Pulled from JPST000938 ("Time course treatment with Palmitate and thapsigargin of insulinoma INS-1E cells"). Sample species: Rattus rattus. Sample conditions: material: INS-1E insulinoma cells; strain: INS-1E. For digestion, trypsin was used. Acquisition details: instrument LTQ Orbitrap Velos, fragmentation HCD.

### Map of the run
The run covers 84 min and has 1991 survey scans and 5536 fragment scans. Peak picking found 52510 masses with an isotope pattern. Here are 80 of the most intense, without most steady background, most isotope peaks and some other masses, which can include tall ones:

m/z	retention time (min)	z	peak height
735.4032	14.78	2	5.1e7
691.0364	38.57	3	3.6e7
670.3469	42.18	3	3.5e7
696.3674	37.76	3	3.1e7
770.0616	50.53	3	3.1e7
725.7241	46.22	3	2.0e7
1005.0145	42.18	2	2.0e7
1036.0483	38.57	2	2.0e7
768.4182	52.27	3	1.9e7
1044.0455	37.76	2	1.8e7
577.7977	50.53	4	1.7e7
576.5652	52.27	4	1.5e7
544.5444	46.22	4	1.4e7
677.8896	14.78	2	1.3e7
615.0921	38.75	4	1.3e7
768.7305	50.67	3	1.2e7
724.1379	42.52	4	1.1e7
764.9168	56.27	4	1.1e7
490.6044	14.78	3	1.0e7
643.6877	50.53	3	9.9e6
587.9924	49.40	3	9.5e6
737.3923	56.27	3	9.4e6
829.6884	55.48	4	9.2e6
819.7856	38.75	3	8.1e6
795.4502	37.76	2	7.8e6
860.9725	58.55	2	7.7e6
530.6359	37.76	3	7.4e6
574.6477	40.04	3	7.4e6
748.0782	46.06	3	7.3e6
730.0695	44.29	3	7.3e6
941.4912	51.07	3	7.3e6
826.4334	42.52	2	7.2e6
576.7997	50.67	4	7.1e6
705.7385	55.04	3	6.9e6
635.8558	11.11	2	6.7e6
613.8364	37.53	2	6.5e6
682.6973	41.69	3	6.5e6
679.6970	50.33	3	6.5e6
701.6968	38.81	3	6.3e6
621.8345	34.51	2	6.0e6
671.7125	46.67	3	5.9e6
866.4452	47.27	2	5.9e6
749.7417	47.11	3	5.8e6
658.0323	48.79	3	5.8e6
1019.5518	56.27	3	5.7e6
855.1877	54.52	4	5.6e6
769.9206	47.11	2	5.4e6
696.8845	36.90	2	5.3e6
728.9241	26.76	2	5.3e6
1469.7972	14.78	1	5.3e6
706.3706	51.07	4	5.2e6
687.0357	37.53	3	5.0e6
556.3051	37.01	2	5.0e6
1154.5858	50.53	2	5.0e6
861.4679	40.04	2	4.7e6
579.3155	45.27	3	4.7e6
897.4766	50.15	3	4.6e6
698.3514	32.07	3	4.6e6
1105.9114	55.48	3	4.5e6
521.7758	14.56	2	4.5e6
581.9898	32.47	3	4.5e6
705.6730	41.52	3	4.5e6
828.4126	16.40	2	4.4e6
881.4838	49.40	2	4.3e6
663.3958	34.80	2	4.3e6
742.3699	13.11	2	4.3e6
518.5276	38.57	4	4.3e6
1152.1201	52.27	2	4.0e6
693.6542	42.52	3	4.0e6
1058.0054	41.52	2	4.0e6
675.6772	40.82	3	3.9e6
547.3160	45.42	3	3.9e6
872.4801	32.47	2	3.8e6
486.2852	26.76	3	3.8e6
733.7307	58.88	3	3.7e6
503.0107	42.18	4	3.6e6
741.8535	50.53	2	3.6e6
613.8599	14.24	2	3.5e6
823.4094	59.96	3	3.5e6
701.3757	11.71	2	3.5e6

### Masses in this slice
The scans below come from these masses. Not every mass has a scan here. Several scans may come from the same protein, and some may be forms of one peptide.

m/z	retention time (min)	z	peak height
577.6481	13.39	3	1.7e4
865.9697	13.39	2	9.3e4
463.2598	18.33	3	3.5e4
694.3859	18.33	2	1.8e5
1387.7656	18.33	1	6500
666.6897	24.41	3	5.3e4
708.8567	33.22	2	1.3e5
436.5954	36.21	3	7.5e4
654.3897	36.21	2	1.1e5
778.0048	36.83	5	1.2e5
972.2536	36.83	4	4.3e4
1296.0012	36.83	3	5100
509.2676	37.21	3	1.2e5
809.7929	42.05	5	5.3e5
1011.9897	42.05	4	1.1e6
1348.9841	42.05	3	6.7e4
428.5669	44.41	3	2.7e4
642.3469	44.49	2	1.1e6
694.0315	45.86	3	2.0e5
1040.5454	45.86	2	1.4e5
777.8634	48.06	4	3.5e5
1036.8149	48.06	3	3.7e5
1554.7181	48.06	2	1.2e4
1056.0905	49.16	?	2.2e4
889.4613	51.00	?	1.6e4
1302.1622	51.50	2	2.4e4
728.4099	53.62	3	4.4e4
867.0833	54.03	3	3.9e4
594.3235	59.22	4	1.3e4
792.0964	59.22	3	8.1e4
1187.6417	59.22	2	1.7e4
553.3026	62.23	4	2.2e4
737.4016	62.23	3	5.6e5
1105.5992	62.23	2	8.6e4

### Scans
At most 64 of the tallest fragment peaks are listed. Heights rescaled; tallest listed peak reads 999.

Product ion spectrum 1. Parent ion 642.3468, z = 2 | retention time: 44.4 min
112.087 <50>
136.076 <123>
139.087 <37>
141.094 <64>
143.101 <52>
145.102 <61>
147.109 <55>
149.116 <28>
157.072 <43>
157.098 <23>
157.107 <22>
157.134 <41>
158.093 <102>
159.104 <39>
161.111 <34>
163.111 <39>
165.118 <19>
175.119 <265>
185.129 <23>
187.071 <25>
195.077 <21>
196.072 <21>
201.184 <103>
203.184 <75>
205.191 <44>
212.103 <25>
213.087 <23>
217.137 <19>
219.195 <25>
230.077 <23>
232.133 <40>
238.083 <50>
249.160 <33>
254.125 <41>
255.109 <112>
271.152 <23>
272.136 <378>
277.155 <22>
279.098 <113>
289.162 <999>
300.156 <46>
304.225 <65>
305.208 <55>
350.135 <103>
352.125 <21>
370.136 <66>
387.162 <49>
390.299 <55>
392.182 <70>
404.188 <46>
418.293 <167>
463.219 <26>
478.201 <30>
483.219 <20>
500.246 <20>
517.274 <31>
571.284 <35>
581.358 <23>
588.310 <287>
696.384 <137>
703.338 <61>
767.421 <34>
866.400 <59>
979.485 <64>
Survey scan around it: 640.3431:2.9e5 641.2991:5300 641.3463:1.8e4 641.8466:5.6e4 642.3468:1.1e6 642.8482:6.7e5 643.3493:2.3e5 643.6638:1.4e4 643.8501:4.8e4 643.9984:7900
Assignment: [iTRAQ8plex]-IYDALDNR, 99%
Peaks accounted for: y1 175.119 | y2 289.162 | y3 404.188 | y4 517.274 | y5 588.310 | y6 703.338 | y7 866.400 | b1 418.293 | b2 581.358 | b3 696.384 | b4 767.421 | y1-18 157.107 | y1-17 158.093 | y2-18 271.152 | y2-17 272.136 | y3-17 387.162 | y4-17 500.246 | y5-17 571.284 | a1 390.299 | int AL-28 157.134 | int AL 185.129 | int DA 187.071 | int DN 230.077 | int YD 279.098 | int DAL 300.156 | int YDA 350.135 | int YDAL 463.219 | imm. R-17 112.087 | imm. Y 136.076 | tag ion 305.208

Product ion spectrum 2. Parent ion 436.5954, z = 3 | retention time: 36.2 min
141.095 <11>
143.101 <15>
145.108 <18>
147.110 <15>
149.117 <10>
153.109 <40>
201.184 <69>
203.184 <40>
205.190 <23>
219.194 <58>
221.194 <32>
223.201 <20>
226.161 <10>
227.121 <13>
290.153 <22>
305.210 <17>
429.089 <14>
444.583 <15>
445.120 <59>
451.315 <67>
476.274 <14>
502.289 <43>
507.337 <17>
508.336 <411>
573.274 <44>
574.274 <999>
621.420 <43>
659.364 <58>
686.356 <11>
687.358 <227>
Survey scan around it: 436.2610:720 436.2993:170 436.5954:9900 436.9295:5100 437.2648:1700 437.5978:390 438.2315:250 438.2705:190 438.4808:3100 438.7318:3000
Assignment: [Acetyl]-FNIRNIGK[iTRAQ8plex], 90%
Peaks accounted for: y1 451.315 | y1(2+) 226.161 | y2 508.336 | y3 621.420 | b5 687.358 | a5 659.364 | tag ion 305.210

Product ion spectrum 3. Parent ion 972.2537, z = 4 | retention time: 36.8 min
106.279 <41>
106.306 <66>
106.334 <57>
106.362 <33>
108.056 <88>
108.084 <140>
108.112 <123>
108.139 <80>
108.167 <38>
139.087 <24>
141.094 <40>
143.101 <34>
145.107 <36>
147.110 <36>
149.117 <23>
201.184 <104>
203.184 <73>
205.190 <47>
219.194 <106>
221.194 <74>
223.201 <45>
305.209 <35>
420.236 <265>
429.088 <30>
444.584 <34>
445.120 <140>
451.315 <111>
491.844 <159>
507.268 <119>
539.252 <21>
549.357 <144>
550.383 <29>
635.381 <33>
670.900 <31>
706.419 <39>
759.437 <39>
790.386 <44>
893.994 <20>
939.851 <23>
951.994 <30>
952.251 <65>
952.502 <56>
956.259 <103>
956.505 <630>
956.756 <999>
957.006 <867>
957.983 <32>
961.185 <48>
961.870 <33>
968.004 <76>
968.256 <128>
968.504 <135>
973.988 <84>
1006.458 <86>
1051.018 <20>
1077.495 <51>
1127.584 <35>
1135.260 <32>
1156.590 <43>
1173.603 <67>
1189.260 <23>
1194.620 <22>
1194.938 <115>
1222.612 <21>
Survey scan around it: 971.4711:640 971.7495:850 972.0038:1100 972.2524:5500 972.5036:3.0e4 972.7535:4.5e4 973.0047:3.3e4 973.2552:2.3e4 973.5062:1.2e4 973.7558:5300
Assignment: [iTRAQ8plex]-DSPGETDAFGNSEGK[iTRAQ8plex]EM[Oxidation]VAAGDNK[iTRAQ8plex]VK[iTRAQ8plex], 90%
Peaks accounted for: y1 451.315 | y2 550.383 | y3(2+) 491.844 | b1 420.236 | b2 507.268 | b5 790.386 | b7 1006.458 | b8 1077.495 | b15(2+) 1051.018 | parent-64(4+) 956.259 | parent-17(4+) 968.004 | tag ion 305.209 | parent-17(4+) 13C 968.256 | parent-17(4+) 13C2 968.504

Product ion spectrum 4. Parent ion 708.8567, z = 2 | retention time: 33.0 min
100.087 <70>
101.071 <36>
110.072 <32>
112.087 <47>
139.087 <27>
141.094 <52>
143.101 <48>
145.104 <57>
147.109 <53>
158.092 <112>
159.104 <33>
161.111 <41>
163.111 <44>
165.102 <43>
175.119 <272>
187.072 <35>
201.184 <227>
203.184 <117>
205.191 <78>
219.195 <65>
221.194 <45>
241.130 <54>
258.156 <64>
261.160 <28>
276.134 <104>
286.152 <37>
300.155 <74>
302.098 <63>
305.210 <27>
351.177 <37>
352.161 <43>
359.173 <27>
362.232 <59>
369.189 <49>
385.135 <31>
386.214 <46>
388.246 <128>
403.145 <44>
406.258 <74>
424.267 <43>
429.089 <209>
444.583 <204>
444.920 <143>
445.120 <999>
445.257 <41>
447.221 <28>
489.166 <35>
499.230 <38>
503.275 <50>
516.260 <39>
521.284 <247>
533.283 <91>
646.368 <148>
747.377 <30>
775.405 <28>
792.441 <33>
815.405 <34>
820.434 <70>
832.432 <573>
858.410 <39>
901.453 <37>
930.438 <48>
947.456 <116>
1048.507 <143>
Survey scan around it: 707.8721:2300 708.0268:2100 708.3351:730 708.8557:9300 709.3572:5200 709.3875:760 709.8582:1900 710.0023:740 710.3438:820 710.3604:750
Assignment: no confident match

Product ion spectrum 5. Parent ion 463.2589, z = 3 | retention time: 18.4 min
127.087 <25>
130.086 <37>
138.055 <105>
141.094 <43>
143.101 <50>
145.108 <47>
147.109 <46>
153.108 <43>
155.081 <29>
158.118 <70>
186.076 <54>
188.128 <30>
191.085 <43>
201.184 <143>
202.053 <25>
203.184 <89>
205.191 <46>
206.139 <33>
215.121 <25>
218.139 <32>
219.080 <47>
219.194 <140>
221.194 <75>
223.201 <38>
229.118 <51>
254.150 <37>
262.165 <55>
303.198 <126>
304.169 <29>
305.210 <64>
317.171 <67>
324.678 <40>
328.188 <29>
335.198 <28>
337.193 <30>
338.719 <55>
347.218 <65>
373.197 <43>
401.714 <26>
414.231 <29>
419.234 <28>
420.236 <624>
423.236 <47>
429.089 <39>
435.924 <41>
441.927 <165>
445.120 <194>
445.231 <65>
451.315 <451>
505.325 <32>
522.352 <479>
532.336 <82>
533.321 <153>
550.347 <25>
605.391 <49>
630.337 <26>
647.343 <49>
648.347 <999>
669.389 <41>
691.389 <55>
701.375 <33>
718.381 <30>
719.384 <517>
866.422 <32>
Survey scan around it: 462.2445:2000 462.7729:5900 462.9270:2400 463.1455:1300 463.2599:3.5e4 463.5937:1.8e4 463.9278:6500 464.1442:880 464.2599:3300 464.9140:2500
Assignment: [iTRAQ8plex]-DLDAM[Oxidation]AK[iTRAQ8plex], 99%
Peaks accounted for: y1 451.315 | y2 522.352 | y3 669.389 | y3(2+) 335.198 | b1 420.236 | b2 533.321 | b3 648.347 | b4 719.384 | b5 866.422 | y3-64 605.391 | y3-64(2+) 303.198 | b3-18 630.337 | b4-18 701.375 | a2 505.325 | a4 691.389 | parent-64(3+) 441.927 | int AM[Oxidation]-28 191.085 | int AM[Oxidation] 219.080 | int LD 229.118 | tag ion 305.210

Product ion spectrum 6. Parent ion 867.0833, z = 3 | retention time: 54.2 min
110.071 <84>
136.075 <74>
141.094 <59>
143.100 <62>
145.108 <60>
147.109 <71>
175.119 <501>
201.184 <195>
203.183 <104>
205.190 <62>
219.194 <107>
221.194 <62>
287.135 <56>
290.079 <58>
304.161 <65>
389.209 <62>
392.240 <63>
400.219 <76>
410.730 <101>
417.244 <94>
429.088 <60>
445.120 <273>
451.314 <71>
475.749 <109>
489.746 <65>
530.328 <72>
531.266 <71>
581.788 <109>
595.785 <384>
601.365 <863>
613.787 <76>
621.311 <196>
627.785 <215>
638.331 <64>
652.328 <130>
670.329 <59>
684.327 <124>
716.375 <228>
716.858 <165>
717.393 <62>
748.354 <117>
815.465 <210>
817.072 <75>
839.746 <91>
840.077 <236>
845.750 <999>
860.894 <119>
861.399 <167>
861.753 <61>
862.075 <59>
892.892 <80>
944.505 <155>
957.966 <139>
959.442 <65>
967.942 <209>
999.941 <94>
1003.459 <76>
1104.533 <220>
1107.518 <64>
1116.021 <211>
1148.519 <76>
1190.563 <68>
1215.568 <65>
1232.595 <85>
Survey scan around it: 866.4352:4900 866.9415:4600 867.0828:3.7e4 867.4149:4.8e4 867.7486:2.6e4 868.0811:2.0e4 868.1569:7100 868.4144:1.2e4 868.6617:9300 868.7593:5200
Assignment: [iTRAQ8plex]-SNDRNSM[Oxidation]EIQC[Carbamidomethyl]EVDALLER, 99%
Peaks accounted for: y1 175.119 | y2 304.161 | y3 417.244 | y4 530.328 | y5 601.365 | y7 815.465 | y8 944.505 | y9 1104.533 | y10 1232.595 | b1 392.240 | b3 621.311 | b4(2+) 389.209 | b6(2+) 489.746 | b8(2+) 627.785 | b9(2+) 684.327 | b10(2+) 748.354 | b12(2+) 892.892 | b14(2+) 999.941 | y2-17 287.135 | y3-17 400.219 | y10-17 1215.568 | b7-18 1107.518 | b8-64 1190.563 | parent-64(3+) 845.750 | parent-17(3+) 861.399 | int C[Carbamidomethyl]E 290.079

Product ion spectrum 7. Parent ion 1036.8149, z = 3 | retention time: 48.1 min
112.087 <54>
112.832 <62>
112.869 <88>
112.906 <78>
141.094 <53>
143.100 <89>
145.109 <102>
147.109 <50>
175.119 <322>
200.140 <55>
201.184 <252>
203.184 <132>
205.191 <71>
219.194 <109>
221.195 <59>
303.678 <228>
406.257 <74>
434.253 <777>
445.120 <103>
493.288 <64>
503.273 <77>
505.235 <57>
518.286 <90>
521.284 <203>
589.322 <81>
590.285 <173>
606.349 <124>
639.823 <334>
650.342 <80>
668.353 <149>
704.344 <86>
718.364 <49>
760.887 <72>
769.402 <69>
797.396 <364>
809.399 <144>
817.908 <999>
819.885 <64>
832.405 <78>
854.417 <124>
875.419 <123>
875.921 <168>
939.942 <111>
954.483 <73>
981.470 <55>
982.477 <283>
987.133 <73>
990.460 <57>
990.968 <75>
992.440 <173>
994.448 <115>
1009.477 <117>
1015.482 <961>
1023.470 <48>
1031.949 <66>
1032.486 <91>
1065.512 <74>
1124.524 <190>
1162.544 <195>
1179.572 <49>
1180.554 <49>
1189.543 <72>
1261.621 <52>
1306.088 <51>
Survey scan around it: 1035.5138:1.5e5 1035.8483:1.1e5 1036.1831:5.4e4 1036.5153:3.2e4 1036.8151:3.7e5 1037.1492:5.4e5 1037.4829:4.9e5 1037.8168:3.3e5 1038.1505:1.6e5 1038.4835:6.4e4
Assignment: [iTRAQ8plex]-ESFEGQM[Oxidation]TEDNIEVGIC[Carbamidomethyl]NEAGFRR, 99%
Peaks accounted for: y1 175.119 | y5 606.349 | y5(2+) 303.678 | y8 1009.477 | y8(2+) 505.235 | y10 1179.572 | y10(2+) 590.285 | y11(2+) 639.823 | y12(2+) 704.344 | y13(2+) 760.887 | y14(2+) 817.908 | y15(2+) 875.419 | y16(2+) 939.942 | y17(2+) 990.460 | b1 434.253 | b2 521.284 | b3 668.353 | b4 797.396 | b5 854.417 | b6 982.477 | y4-17 518.286 | y5-17 589.322 | y6-17 718.364 | y7-17 832.405 | y8-17 992.440 | y10-17 1162.544 | y11-17 1261.621 | y14-17(2+) 809.399 | y17-18(2+) 981.470 | b2-18 503.273 | b3-18 650.342 | b7-64 1065.512 | a1 406.257 | a2 493.288 | a4 769.402 | a6 954.483 | parent-64(3+) 1015.482 | imm. R-17 112.087 | y15(2+) 13C 875.921 | y17(2+) 13C 990.968

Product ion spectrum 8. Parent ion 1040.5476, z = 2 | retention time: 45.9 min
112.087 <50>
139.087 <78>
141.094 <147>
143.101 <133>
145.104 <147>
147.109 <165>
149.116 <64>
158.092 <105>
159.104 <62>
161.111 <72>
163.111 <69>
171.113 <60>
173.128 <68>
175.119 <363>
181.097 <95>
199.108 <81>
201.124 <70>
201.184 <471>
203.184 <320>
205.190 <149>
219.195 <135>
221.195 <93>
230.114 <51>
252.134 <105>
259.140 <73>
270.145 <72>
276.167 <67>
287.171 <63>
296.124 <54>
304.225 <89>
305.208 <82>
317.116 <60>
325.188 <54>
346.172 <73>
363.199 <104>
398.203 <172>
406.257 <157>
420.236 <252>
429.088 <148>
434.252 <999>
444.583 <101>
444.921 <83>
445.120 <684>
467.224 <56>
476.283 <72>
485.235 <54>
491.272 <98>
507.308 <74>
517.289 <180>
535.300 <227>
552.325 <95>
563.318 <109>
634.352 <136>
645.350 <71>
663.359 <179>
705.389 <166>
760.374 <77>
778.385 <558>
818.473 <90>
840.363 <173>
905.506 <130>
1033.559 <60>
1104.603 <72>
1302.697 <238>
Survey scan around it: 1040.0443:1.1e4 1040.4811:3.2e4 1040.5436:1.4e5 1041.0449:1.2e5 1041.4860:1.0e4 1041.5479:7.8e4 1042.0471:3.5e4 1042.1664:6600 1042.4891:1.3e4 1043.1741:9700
Assignment: [iTRAQ8plex]-ETQDPTAQSLAASLSTR, 99%
Peaks accounted for: y1 175.119 | y2 276.167 | y3 363.199 | y4 476.283 | y5 563.318 | y6 634.352 | y7 705.389 | y8 818.473 | y9 905.506 | y10 1033.559 | y10(2+) 517.289 | y11 1104.603 | y13 1302.697 | b1 434.252 | b2 535.300 | b3 663.359 | b4 778.385 | y1-17 158.092 | y2-17 259.140 | y3-17 346.172 | b3-18 645.350 | b4-18 760.374 | a1 406.257 | a2 507.308 | int PT-28 171.113 | int SL-28 173.128 | int PT-18 181.097 | int PT 199.108 | int SL 201.124 | int TQ 230.114 | int PTA-18 252.134 | int PTA 270.145 | int PTAQ 398.203 | int PTAQS 485.235 | imm. R-17 112.087 | tag ion 305.208

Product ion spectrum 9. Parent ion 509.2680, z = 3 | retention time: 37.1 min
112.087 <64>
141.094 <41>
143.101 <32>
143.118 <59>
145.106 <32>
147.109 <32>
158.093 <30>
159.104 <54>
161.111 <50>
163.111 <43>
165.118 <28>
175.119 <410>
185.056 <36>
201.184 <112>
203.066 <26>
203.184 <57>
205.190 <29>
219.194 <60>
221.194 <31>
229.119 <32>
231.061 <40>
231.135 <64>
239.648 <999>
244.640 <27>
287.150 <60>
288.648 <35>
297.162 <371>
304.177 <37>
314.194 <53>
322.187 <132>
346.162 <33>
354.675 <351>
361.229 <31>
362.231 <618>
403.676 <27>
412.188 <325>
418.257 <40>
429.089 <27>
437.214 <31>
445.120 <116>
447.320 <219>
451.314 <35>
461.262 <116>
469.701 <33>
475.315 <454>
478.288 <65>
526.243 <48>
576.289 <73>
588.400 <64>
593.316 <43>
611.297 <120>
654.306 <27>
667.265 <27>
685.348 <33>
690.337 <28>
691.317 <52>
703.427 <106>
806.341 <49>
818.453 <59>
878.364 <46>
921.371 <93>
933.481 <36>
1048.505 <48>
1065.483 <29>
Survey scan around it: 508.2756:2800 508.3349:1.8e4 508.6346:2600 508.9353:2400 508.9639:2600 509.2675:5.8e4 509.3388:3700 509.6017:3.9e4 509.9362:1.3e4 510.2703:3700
Assignment: [iTRAQ8plex]-GIIDDDDFRR, 99%
Peaks accounted for: y1 175.119 | y3 478.288 | y3(2+) 239.648 | y4 593.316 | y4(2+) 297.162 | y5(2+) 354.675 | y6(2+) 412.188 | y7(2+) 469.701 | y8(2+) 526.243 | b1 362.231 | b2 475.315 | b3 588.400 | b4 703.427 | b5 818.453 | b6 933.481 | b7 1048.505 | y1-17 158.093 | y2-17 314.194 | y3-17 461.262 | y3-17(2+) 231.135 | y4-17 576.289 | y4-17(2+) 288.648 | y5-18 690.337 | y5-17 691.317 | y5-17(2+) 346.162 | y6-17 806.341 | y6-17(2+) 403.676 | y7-17 921.371 | a2 447.320 | int DD-28 203.066 | int ID 229.119 | int DD 231.061 | int FR 304.177 | imm. R-17 112.087

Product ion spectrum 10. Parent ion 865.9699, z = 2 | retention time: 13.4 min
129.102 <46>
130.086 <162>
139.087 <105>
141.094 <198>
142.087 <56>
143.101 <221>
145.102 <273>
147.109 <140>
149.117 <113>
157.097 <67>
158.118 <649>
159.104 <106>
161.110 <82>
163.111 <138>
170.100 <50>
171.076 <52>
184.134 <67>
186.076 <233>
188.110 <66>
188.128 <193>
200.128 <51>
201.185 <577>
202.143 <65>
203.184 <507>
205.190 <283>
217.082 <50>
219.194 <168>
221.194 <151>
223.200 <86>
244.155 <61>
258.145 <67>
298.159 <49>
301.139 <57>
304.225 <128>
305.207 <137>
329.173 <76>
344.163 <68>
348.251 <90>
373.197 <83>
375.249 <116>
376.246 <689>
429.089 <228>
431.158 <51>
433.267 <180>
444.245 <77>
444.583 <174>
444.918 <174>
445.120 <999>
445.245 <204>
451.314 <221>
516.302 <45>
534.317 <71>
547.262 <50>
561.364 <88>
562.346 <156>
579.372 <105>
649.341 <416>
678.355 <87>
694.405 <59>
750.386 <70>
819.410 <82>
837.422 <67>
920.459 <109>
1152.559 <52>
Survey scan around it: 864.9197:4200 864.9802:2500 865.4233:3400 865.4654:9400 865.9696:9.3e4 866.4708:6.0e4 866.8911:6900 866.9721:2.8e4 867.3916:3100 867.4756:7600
Assignment: [iTRAQ8plex]-AGTDTSTVDQK[iTRAQ8plex], 99%
Peaks accounted for: y1 451.314 | y2 579.372 | y3 694.405 | b1 376.246 | b2 433.267 | b3 534.317 | b4 649.341 | b5 750.386 | b6 837.422 | b9 1152.559 | y2-18 561.364 | y2-17 562.346 | b3-18 516.302 | b6-18 819.410 | b7-18 920.459 | a1 348.251 | tag ion 305.207

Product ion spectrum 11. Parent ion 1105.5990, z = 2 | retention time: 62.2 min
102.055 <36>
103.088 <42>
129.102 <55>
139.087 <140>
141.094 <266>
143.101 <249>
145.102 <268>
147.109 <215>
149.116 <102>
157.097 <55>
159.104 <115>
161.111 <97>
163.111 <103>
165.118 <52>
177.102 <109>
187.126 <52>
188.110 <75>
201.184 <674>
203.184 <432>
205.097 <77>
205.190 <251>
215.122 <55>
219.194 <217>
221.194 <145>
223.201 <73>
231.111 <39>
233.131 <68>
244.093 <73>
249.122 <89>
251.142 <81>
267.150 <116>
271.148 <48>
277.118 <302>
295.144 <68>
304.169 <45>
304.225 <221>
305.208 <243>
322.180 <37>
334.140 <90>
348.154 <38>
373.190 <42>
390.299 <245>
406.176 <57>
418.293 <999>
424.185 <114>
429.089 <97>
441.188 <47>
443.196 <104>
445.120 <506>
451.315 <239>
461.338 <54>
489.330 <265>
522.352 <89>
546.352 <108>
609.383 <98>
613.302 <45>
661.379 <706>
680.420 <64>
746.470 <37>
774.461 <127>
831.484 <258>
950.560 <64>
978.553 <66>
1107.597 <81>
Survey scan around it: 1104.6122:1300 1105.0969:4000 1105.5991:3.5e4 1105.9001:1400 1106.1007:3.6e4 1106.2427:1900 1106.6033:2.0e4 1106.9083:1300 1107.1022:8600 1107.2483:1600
Assignment: [iTRAQ8plex]-LAGDLGFEFFEASAK[iTRAQ8plex], 99%
Peaks accounted for: y1 451.315 | y2 522.352 | y3 609.383 | y4 680.420 | b1 418.293 | b2 489.330 | b3 546.352 | b4 661.379 | b5 774.461 | b6 831.484 | b7 978.553 | b8 1107.597 | a1 390.299 | a2 461.338 | a5 746.470 | a7 950.560 | int AGD 244.093 | int GFE 334.140 | int FEA 348.154 | int FEF-18 406.176 | int FEF 424.185 | imm. E 102.055 | tag ion 305.208

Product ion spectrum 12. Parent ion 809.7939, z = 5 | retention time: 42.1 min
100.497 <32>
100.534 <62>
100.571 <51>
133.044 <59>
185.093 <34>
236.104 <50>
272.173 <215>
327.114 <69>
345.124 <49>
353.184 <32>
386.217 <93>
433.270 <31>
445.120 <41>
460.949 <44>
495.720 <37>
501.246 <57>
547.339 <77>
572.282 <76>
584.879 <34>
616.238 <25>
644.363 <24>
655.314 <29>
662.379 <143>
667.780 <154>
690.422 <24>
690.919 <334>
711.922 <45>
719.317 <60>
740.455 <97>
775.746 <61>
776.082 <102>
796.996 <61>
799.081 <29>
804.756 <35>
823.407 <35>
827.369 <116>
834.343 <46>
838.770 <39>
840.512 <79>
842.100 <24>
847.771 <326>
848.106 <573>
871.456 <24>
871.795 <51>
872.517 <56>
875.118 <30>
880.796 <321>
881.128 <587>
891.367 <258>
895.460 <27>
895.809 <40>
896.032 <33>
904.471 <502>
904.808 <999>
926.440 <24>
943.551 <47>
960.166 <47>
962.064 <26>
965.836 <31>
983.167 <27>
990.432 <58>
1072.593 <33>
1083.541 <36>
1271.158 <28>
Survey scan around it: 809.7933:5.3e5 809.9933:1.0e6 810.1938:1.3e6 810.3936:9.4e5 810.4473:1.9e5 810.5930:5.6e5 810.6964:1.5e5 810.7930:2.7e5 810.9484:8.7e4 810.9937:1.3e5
Assignment: [iTRAQ8plex]-LEPRPPVTEVPYRNQEDSEVAPSC[Carbamidomethyl]VGDM[Oxidation]ADNPR, 99%
Peaks accounted for: y2 272.173 | y3 386.217 | y4 501.246 | y5 572.282 | y6 719.317 | y7 834.343 | y8 891.367 | y9 990.432 | y9(2+) 495.720 | y12(2+) 667.780 | b2 547.339 | b9(2+) 662.379 | b10(2+) 711.922 | b17(3+) 775.746 | b18(3+) 804.756 | b19(2+) 1271.158 | b19(3+) 847.771 | b20(3+) 880.796 | b21(3+) 904.471 | b23(3+) 965.836 | y6-64 655.314 | y8-64 827.369 | y9-64 926.440 | parent-64(5+) 796.996 | int PSC[Carbamidomethyl]-18 327.114 | int PSC[Carbamidomethyl] 345.124 | int PSC[Carbamidomethyl]VGD 616.238 | imm. C(cam) 133.044 | b17(3+) 13C 776.082 | b19(3+) 13C 848.106 | b20(3+) 13C 881.128 | b21(3+) 13C 904.808

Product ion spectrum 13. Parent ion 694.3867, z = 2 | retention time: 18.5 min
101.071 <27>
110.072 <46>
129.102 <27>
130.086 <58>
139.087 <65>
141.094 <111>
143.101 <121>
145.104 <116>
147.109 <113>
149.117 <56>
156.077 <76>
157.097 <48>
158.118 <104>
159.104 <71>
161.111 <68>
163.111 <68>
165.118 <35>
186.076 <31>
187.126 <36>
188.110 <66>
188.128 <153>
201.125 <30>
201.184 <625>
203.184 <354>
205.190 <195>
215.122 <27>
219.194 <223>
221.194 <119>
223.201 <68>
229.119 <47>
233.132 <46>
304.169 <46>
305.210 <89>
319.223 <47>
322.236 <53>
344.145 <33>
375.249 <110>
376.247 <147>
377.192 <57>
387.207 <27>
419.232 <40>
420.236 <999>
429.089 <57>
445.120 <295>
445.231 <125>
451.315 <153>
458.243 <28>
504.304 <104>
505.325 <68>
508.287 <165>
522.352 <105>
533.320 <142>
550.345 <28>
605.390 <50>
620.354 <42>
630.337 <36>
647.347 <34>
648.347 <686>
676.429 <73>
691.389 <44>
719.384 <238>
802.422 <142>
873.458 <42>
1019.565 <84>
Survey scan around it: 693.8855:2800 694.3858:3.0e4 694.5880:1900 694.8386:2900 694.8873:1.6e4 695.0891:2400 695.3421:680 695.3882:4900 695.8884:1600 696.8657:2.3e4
Same neutral mass as scan 5, in a different charge state and at about the same time. Shared peaks include that scan's b1, b2, b3, b4, y1 and y2.
Assignment: [iTRAQ8plex]-DLDAM[Oxidation]AK[iTRAQ8plex], 99%
Peaks accounted for: y1 451.315 | y2 522.352 | b1 420.236 | b2 533.320 | b3 648.347 | b4 719.384 | y3-64 605.390 | y4-64 676.429 | b3-18 630.337 | b5-64 802.422 | b6-64 873.458 | a2 505.325 | a3 620.354 | a4 691.389 | tag ion 305.210

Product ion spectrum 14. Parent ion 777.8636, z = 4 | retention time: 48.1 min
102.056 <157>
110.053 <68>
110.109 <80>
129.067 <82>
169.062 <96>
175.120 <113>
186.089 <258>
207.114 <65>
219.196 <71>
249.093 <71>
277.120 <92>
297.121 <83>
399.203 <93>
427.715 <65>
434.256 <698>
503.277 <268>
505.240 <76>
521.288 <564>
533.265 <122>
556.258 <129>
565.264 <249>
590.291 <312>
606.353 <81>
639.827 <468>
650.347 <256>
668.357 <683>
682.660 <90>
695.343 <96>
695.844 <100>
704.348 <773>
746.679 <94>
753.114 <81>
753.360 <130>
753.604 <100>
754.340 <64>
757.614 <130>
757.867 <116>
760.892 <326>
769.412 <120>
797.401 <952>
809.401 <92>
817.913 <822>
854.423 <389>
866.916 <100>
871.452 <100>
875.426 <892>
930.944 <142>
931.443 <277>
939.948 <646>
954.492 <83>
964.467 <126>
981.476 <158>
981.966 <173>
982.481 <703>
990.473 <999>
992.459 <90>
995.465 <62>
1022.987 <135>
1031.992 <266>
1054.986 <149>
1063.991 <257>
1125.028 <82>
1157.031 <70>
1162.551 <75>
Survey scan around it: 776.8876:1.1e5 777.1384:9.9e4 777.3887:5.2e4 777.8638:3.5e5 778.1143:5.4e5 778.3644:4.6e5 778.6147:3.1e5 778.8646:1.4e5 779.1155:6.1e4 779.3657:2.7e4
Same neutral mass as scan 7, at another charge and at about the same time. Recurring here: scan 7's y10(2+), y11(2+), y12(2+), y13(2+), y14(2+), y15(2+), y16(2+) and y17(2+).
Assignment: [iTRAQ8plex]-ESFEGQM[Oxidation]TEDNIEVGIC[Carbamidomethyl]NEAGFRR, 99%
Peaks accounted for: y1 175.120 | y5 606.353 | y8(2+) 505.240 | y10(2+) 590.291 | y11(2+) 639.827 | y12(2+) 704.348 | y13(2+) 760.892 | y14(2+) 817.913 | y15(2+) 875.426 | y16(2+) 939.948 | y17(2+) 990.473 | y18(2+) 1063.991 | b1 434.256 | b2 521.288 | b3 668.357 | b4 797.401 | b5 854.423 | b6 982.481 | y10-17 1162.551 | y12-18(2+) 695.343 | y12-17(2+) 695.844 | y14-17(2+) 809.401 | y15-17(2+) 866.916 | y16-18(2+) 930.944 | y16-17(2+) 931.443 | y17-18(2+) 981.476 | y17-17(2+) 981.966 | y18-64(2+) 1031.992 | y18-18(2+) 1054.986 | b2-18 503.277 | b3-18 650.347 | b6-18 964.467 | a4 769.412 | a6 954.492 | int AG 129.067 | int GQ 186.089 | int M[Oxidation]T 249.093 | int FE 277.120 | imm. E 102.056

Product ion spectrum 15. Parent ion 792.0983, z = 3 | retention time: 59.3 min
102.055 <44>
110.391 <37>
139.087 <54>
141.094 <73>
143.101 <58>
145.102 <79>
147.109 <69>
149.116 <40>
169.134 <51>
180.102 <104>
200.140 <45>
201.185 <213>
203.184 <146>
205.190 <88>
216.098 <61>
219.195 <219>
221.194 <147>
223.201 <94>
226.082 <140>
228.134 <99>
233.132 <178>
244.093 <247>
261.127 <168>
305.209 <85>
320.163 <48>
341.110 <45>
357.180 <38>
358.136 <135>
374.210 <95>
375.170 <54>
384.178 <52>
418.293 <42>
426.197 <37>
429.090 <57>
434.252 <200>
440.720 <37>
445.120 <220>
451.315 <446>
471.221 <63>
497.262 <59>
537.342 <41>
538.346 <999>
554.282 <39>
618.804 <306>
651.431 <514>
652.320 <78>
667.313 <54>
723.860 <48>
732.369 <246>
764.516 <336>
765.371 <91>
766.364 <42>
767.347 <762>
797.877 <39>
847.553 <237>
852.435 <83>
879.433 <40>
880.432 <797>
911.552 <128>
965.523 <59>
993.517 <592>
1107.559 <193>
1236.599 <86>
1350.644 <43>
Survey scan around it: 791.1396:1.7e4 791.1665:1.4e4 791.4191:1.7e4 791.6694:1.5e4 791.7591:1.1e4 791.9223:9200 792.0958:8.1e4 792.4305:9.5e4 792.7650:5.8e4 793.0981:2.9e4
Assignment: [iTRAQ8plex]-EW[Dioxidation]DLLNENIM[Oxidation]LLSK[iTRAQ8plex], 90%
Peaks accounted for: y1 451.315 | y2 538.346 | y3 651.431 | y4 764.516 | y5 911.552 | b1 434.252 | b2 652.320 | b3 767.347 | b4 880.432 | b5 993.517 | b6 1107.559 | b7 1236.599 | b8 1350.644 | y5-64 847.553 | a4 852.435 | a5 965.523 | int LN-28 200.140 | int NE-28 216.098 | int NE-18 226.082 | int LN 228.134 | int IM[Oxidation]-28 233.132 | int NE 244.093 | int IM[Oxidation] 261.127 | int LNE 357.180 | int NEN 358.136 | int IM[Oxidation]L 374.210 | int NIM[Oxidation] 375.170 | int LNEN 471.221 | imm. E 102.055 | tag ion 305.209

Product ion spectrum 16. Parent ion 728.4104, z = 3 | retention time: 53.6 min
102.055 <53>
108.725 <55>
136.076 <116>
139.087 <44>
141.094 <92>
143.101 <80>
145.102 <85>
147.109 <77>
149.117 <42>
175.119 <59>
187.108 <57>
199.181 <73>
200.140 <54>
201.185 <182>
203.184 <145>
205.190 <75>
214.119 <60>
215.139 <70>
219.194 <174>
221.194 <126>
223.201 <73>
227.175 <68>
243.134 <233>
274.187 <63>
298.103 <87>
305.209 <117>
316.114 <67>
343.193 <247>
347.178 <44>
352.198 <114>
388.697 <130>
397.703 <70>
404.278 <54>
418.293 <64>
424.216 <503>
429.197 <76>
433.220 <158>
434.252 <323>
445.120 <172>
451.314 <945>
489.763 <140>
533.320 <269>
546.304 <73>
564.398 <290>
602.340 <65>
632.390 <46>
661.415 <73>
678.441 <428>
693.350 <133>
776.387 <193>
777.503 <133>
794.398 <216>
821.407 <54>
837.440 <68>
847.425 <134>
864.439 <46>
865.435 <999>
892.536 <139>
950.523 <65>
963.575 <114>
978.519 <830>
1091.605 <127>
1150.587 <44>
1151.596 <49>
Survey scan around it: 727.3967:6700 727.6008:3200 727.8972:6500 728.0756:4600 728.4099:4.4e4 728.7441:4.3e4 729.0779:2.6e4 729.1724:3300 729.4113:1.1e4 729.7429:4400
Assignment: [iTRAQ8plex]-EVC[Carbamidomethyl]TALLEADVNIK[iTRAQ8plex], 99%
Peaks accounted for: y1 451.314 | y2 564.398 | y3 678.441 | y4 777.503 | y5 892.536 | y6 963.575 | b1 434.252 | b2 533.320 | b3 693.350 | b4 794.398 | b5 865.435 | b6 978.519 | b7 1091.605 | y2-17(2+) 274.187 | y3-17 661.415 | b4-18 776.387 | b5-18 847.425 | a5 837.440 | a6 950.523 | int LL-28 199.181 | int VN 214.119 | int LE-28 215.139 | int LL 227.175 | int LE 243.134 | int EAD-18 298.103 | int EAD 316.114 | int LEAD 429.197 | imm. E 102.055 | tag ion 305.209

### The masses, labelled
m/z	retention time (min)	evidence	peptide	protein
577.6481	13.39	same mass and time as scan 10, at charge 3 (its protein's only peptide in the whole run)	[iTRAQ8plex]-AGTDTSTVDQK[iTRAQ8plex]	Haus7 (rests on one peptide)
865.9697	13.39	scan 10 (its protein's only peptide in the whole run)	[iTRAQ8plex]-AGTDTSTVDQK[iTRAQ8plex]	Haus7 (rests on one peptide)
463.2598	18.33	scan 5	[iTRAQ8plex]-DLDAM[Oxidation]AK[iTRAQ8plex]	Surf4
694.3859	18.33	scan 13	[iTRAQ8plex]-DLDAM[Oxidation]AK[iTRAQ8plex]	Surf4
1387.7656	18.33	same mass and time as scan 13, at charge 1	[iTRAQ8plex]-DLDAM[Oxidation]AK[iTRAQ8plex]	Surf4
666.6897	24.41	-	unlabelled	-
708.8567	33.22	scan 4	unlabelled	-
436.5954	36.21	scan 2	[Acetyl]-FNIRNIGK[iTRAQ8plex]	Rps3a
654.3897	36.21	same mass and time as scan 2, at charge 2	[Acetyl]-FNIRNIGK[iTRAQ8plex]	Rps3a
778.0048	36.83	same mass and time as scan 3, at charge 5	[iTRAQ8plex]-DSPGETDAFGNSEGK[iTRAQ8plex]EM[Oxidation]VAAGDNK[iTRAQ8plex]VK[iTRAQ8plex]	Gls
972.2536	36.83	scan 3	[iTRAQ8plex]-DSPGETDAFGNSEGK[iTRAQ8plex]EM[Oxidation]VAAGDNK[iTRAQ8plex]VK[iTRAQ8plex]	Gls
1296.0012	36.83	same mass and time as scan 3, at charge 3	[iTRAQ8plex]-DSPGETDAFGNSEGK[iTRAQ8plex]EM[Oxidation]VAAGDNK[iTRAQ8plex]VK[iTRAQ8plex]	Gls
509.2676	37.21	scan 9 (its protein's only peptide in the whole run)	[iTRAQ8plex]-GIIDDDDFRR	Tut7 (rests on one peptide)
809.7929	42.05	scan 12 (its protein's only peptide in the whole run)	[iTRAQ8plex]-LEPRPPVTEVPYRNQEDSEVAPSC[Carbamidomethyl]VGDM[Oxidation]ADNPR	Sept9 (rests on one peptide)
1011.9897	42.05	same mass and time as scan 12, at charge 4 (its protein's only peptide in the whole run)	[iTRAQ8plex]-LEPRPPVTEVPYRNQEDSEVAPSC[Carbamidomethyl]VGDM[Oxidation]ADNPR	Sept9 (rests on one peptide)
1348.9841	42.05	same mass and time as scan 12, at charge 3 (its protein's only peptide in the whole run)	[iTRAQ8plex]-LEPRPPVTEVPYRNQEDSEVAPSC[Carbamidomethyl]VGDM[Oxidation]ADNPR	Sept9 (rests on one peptide)
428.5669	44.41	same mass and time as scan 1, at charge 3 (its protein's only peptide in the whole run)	[iTRAQ8plex]-IYDALDNR	Cdc16 (rests on one peptide)
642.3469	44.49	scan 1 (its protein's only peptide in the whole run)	[iTRAQ8plex]-IYDALDNR	Cdc16 (rests on one peptide)
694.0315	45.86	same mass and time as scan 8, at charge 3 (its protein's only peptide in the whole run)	[iTRAQ8plex]-ETQDPTAQSLAASLSTR	Vwa8 (rests on one peptide)
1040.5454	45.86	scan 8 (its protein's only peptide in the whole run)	[iTRAQ8plex]-ETQDPTAQSLAASLSTR	Vwa8 (rests on one peptide)
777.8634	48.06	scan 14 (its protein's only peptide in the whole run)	[iTRAQ8plex]-ESFEGQM[Oxidation]TEDNIEVGIC[Carbamidomethyl]NEAGFRR	Psma2 (rests on one peptide)
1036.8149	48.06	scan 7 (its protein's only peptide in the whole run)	[iTRAQ8plex]-ESFEGQM[Oxidation]TEDNIEVGIC[Carbamidomethyl]NEAGFRR	Psma2 (rests on one peptide)
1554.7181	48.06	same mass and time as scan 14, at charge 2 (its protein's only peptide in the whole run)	[iTRAQ8plex]-ESFEGQM[Oxidation]TEDNIEVGIC[Carbamidomethyl]NEAGFRR	Psma2 (rests on one peptide)
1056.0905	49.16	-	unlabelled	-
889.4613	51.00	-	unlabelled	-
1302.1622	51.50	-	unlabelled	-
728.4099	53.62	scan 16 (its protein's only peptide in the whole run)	[iTRAQ8plex]-EVC[Carbamidomethyl]TALLEADVNIK[iTRAQ8plex]	Srp54 (rests on one peptide)
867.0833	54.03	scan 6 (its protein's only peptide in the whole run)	[iTRAQ8plex]-SNDRNSM[Oxidation]EIQC[Carbamidomethyl]EVDALLER	Kif23 (rests on one peptide)
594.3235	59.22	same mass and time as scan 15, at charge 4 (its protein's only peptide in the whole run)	[iTRAQ8plex]-EW[Dioxidation]DLLNENIM[Oxidation]LLSK[iTRAQ8plex]	Psmd12 (rests on one peptide)
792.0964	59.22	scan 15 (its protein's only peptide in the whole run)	[iTRAQ8plex]-EW[Dioxidation]DLLNENIM[Oxidation]LLSK[iTRAQ8plex]	Psmd12 (rests on one peptide)
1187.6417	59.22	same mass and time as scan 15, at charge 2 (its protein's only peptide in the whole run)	[iTRAQ8plex]-EW[Dioxidation]DLLNENIM[Oxidation]LLSK[iTRAQ8plex]	Psmd12 (rests on one peptide)
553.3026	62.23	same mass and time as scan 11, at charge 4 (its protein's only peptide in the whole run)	[iTRAQ8plex]-LAGDLGFEFFEASAK[iTRAQ8plex]	Rab3d (rests on one peptide)
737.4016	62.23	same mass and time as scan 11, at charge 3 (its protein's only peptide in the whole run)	[iTRAQ8plex]-LAGDLGFEFFEASAK[iTRAQ8plex]	Rab3d (rests on one peptide)
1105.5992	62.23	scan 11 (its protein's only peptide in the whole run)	[iTRAQ8plex]-LAGDLGFEFFEASAK[iTRAQ8plex]	Rab3d (rests on one peptide)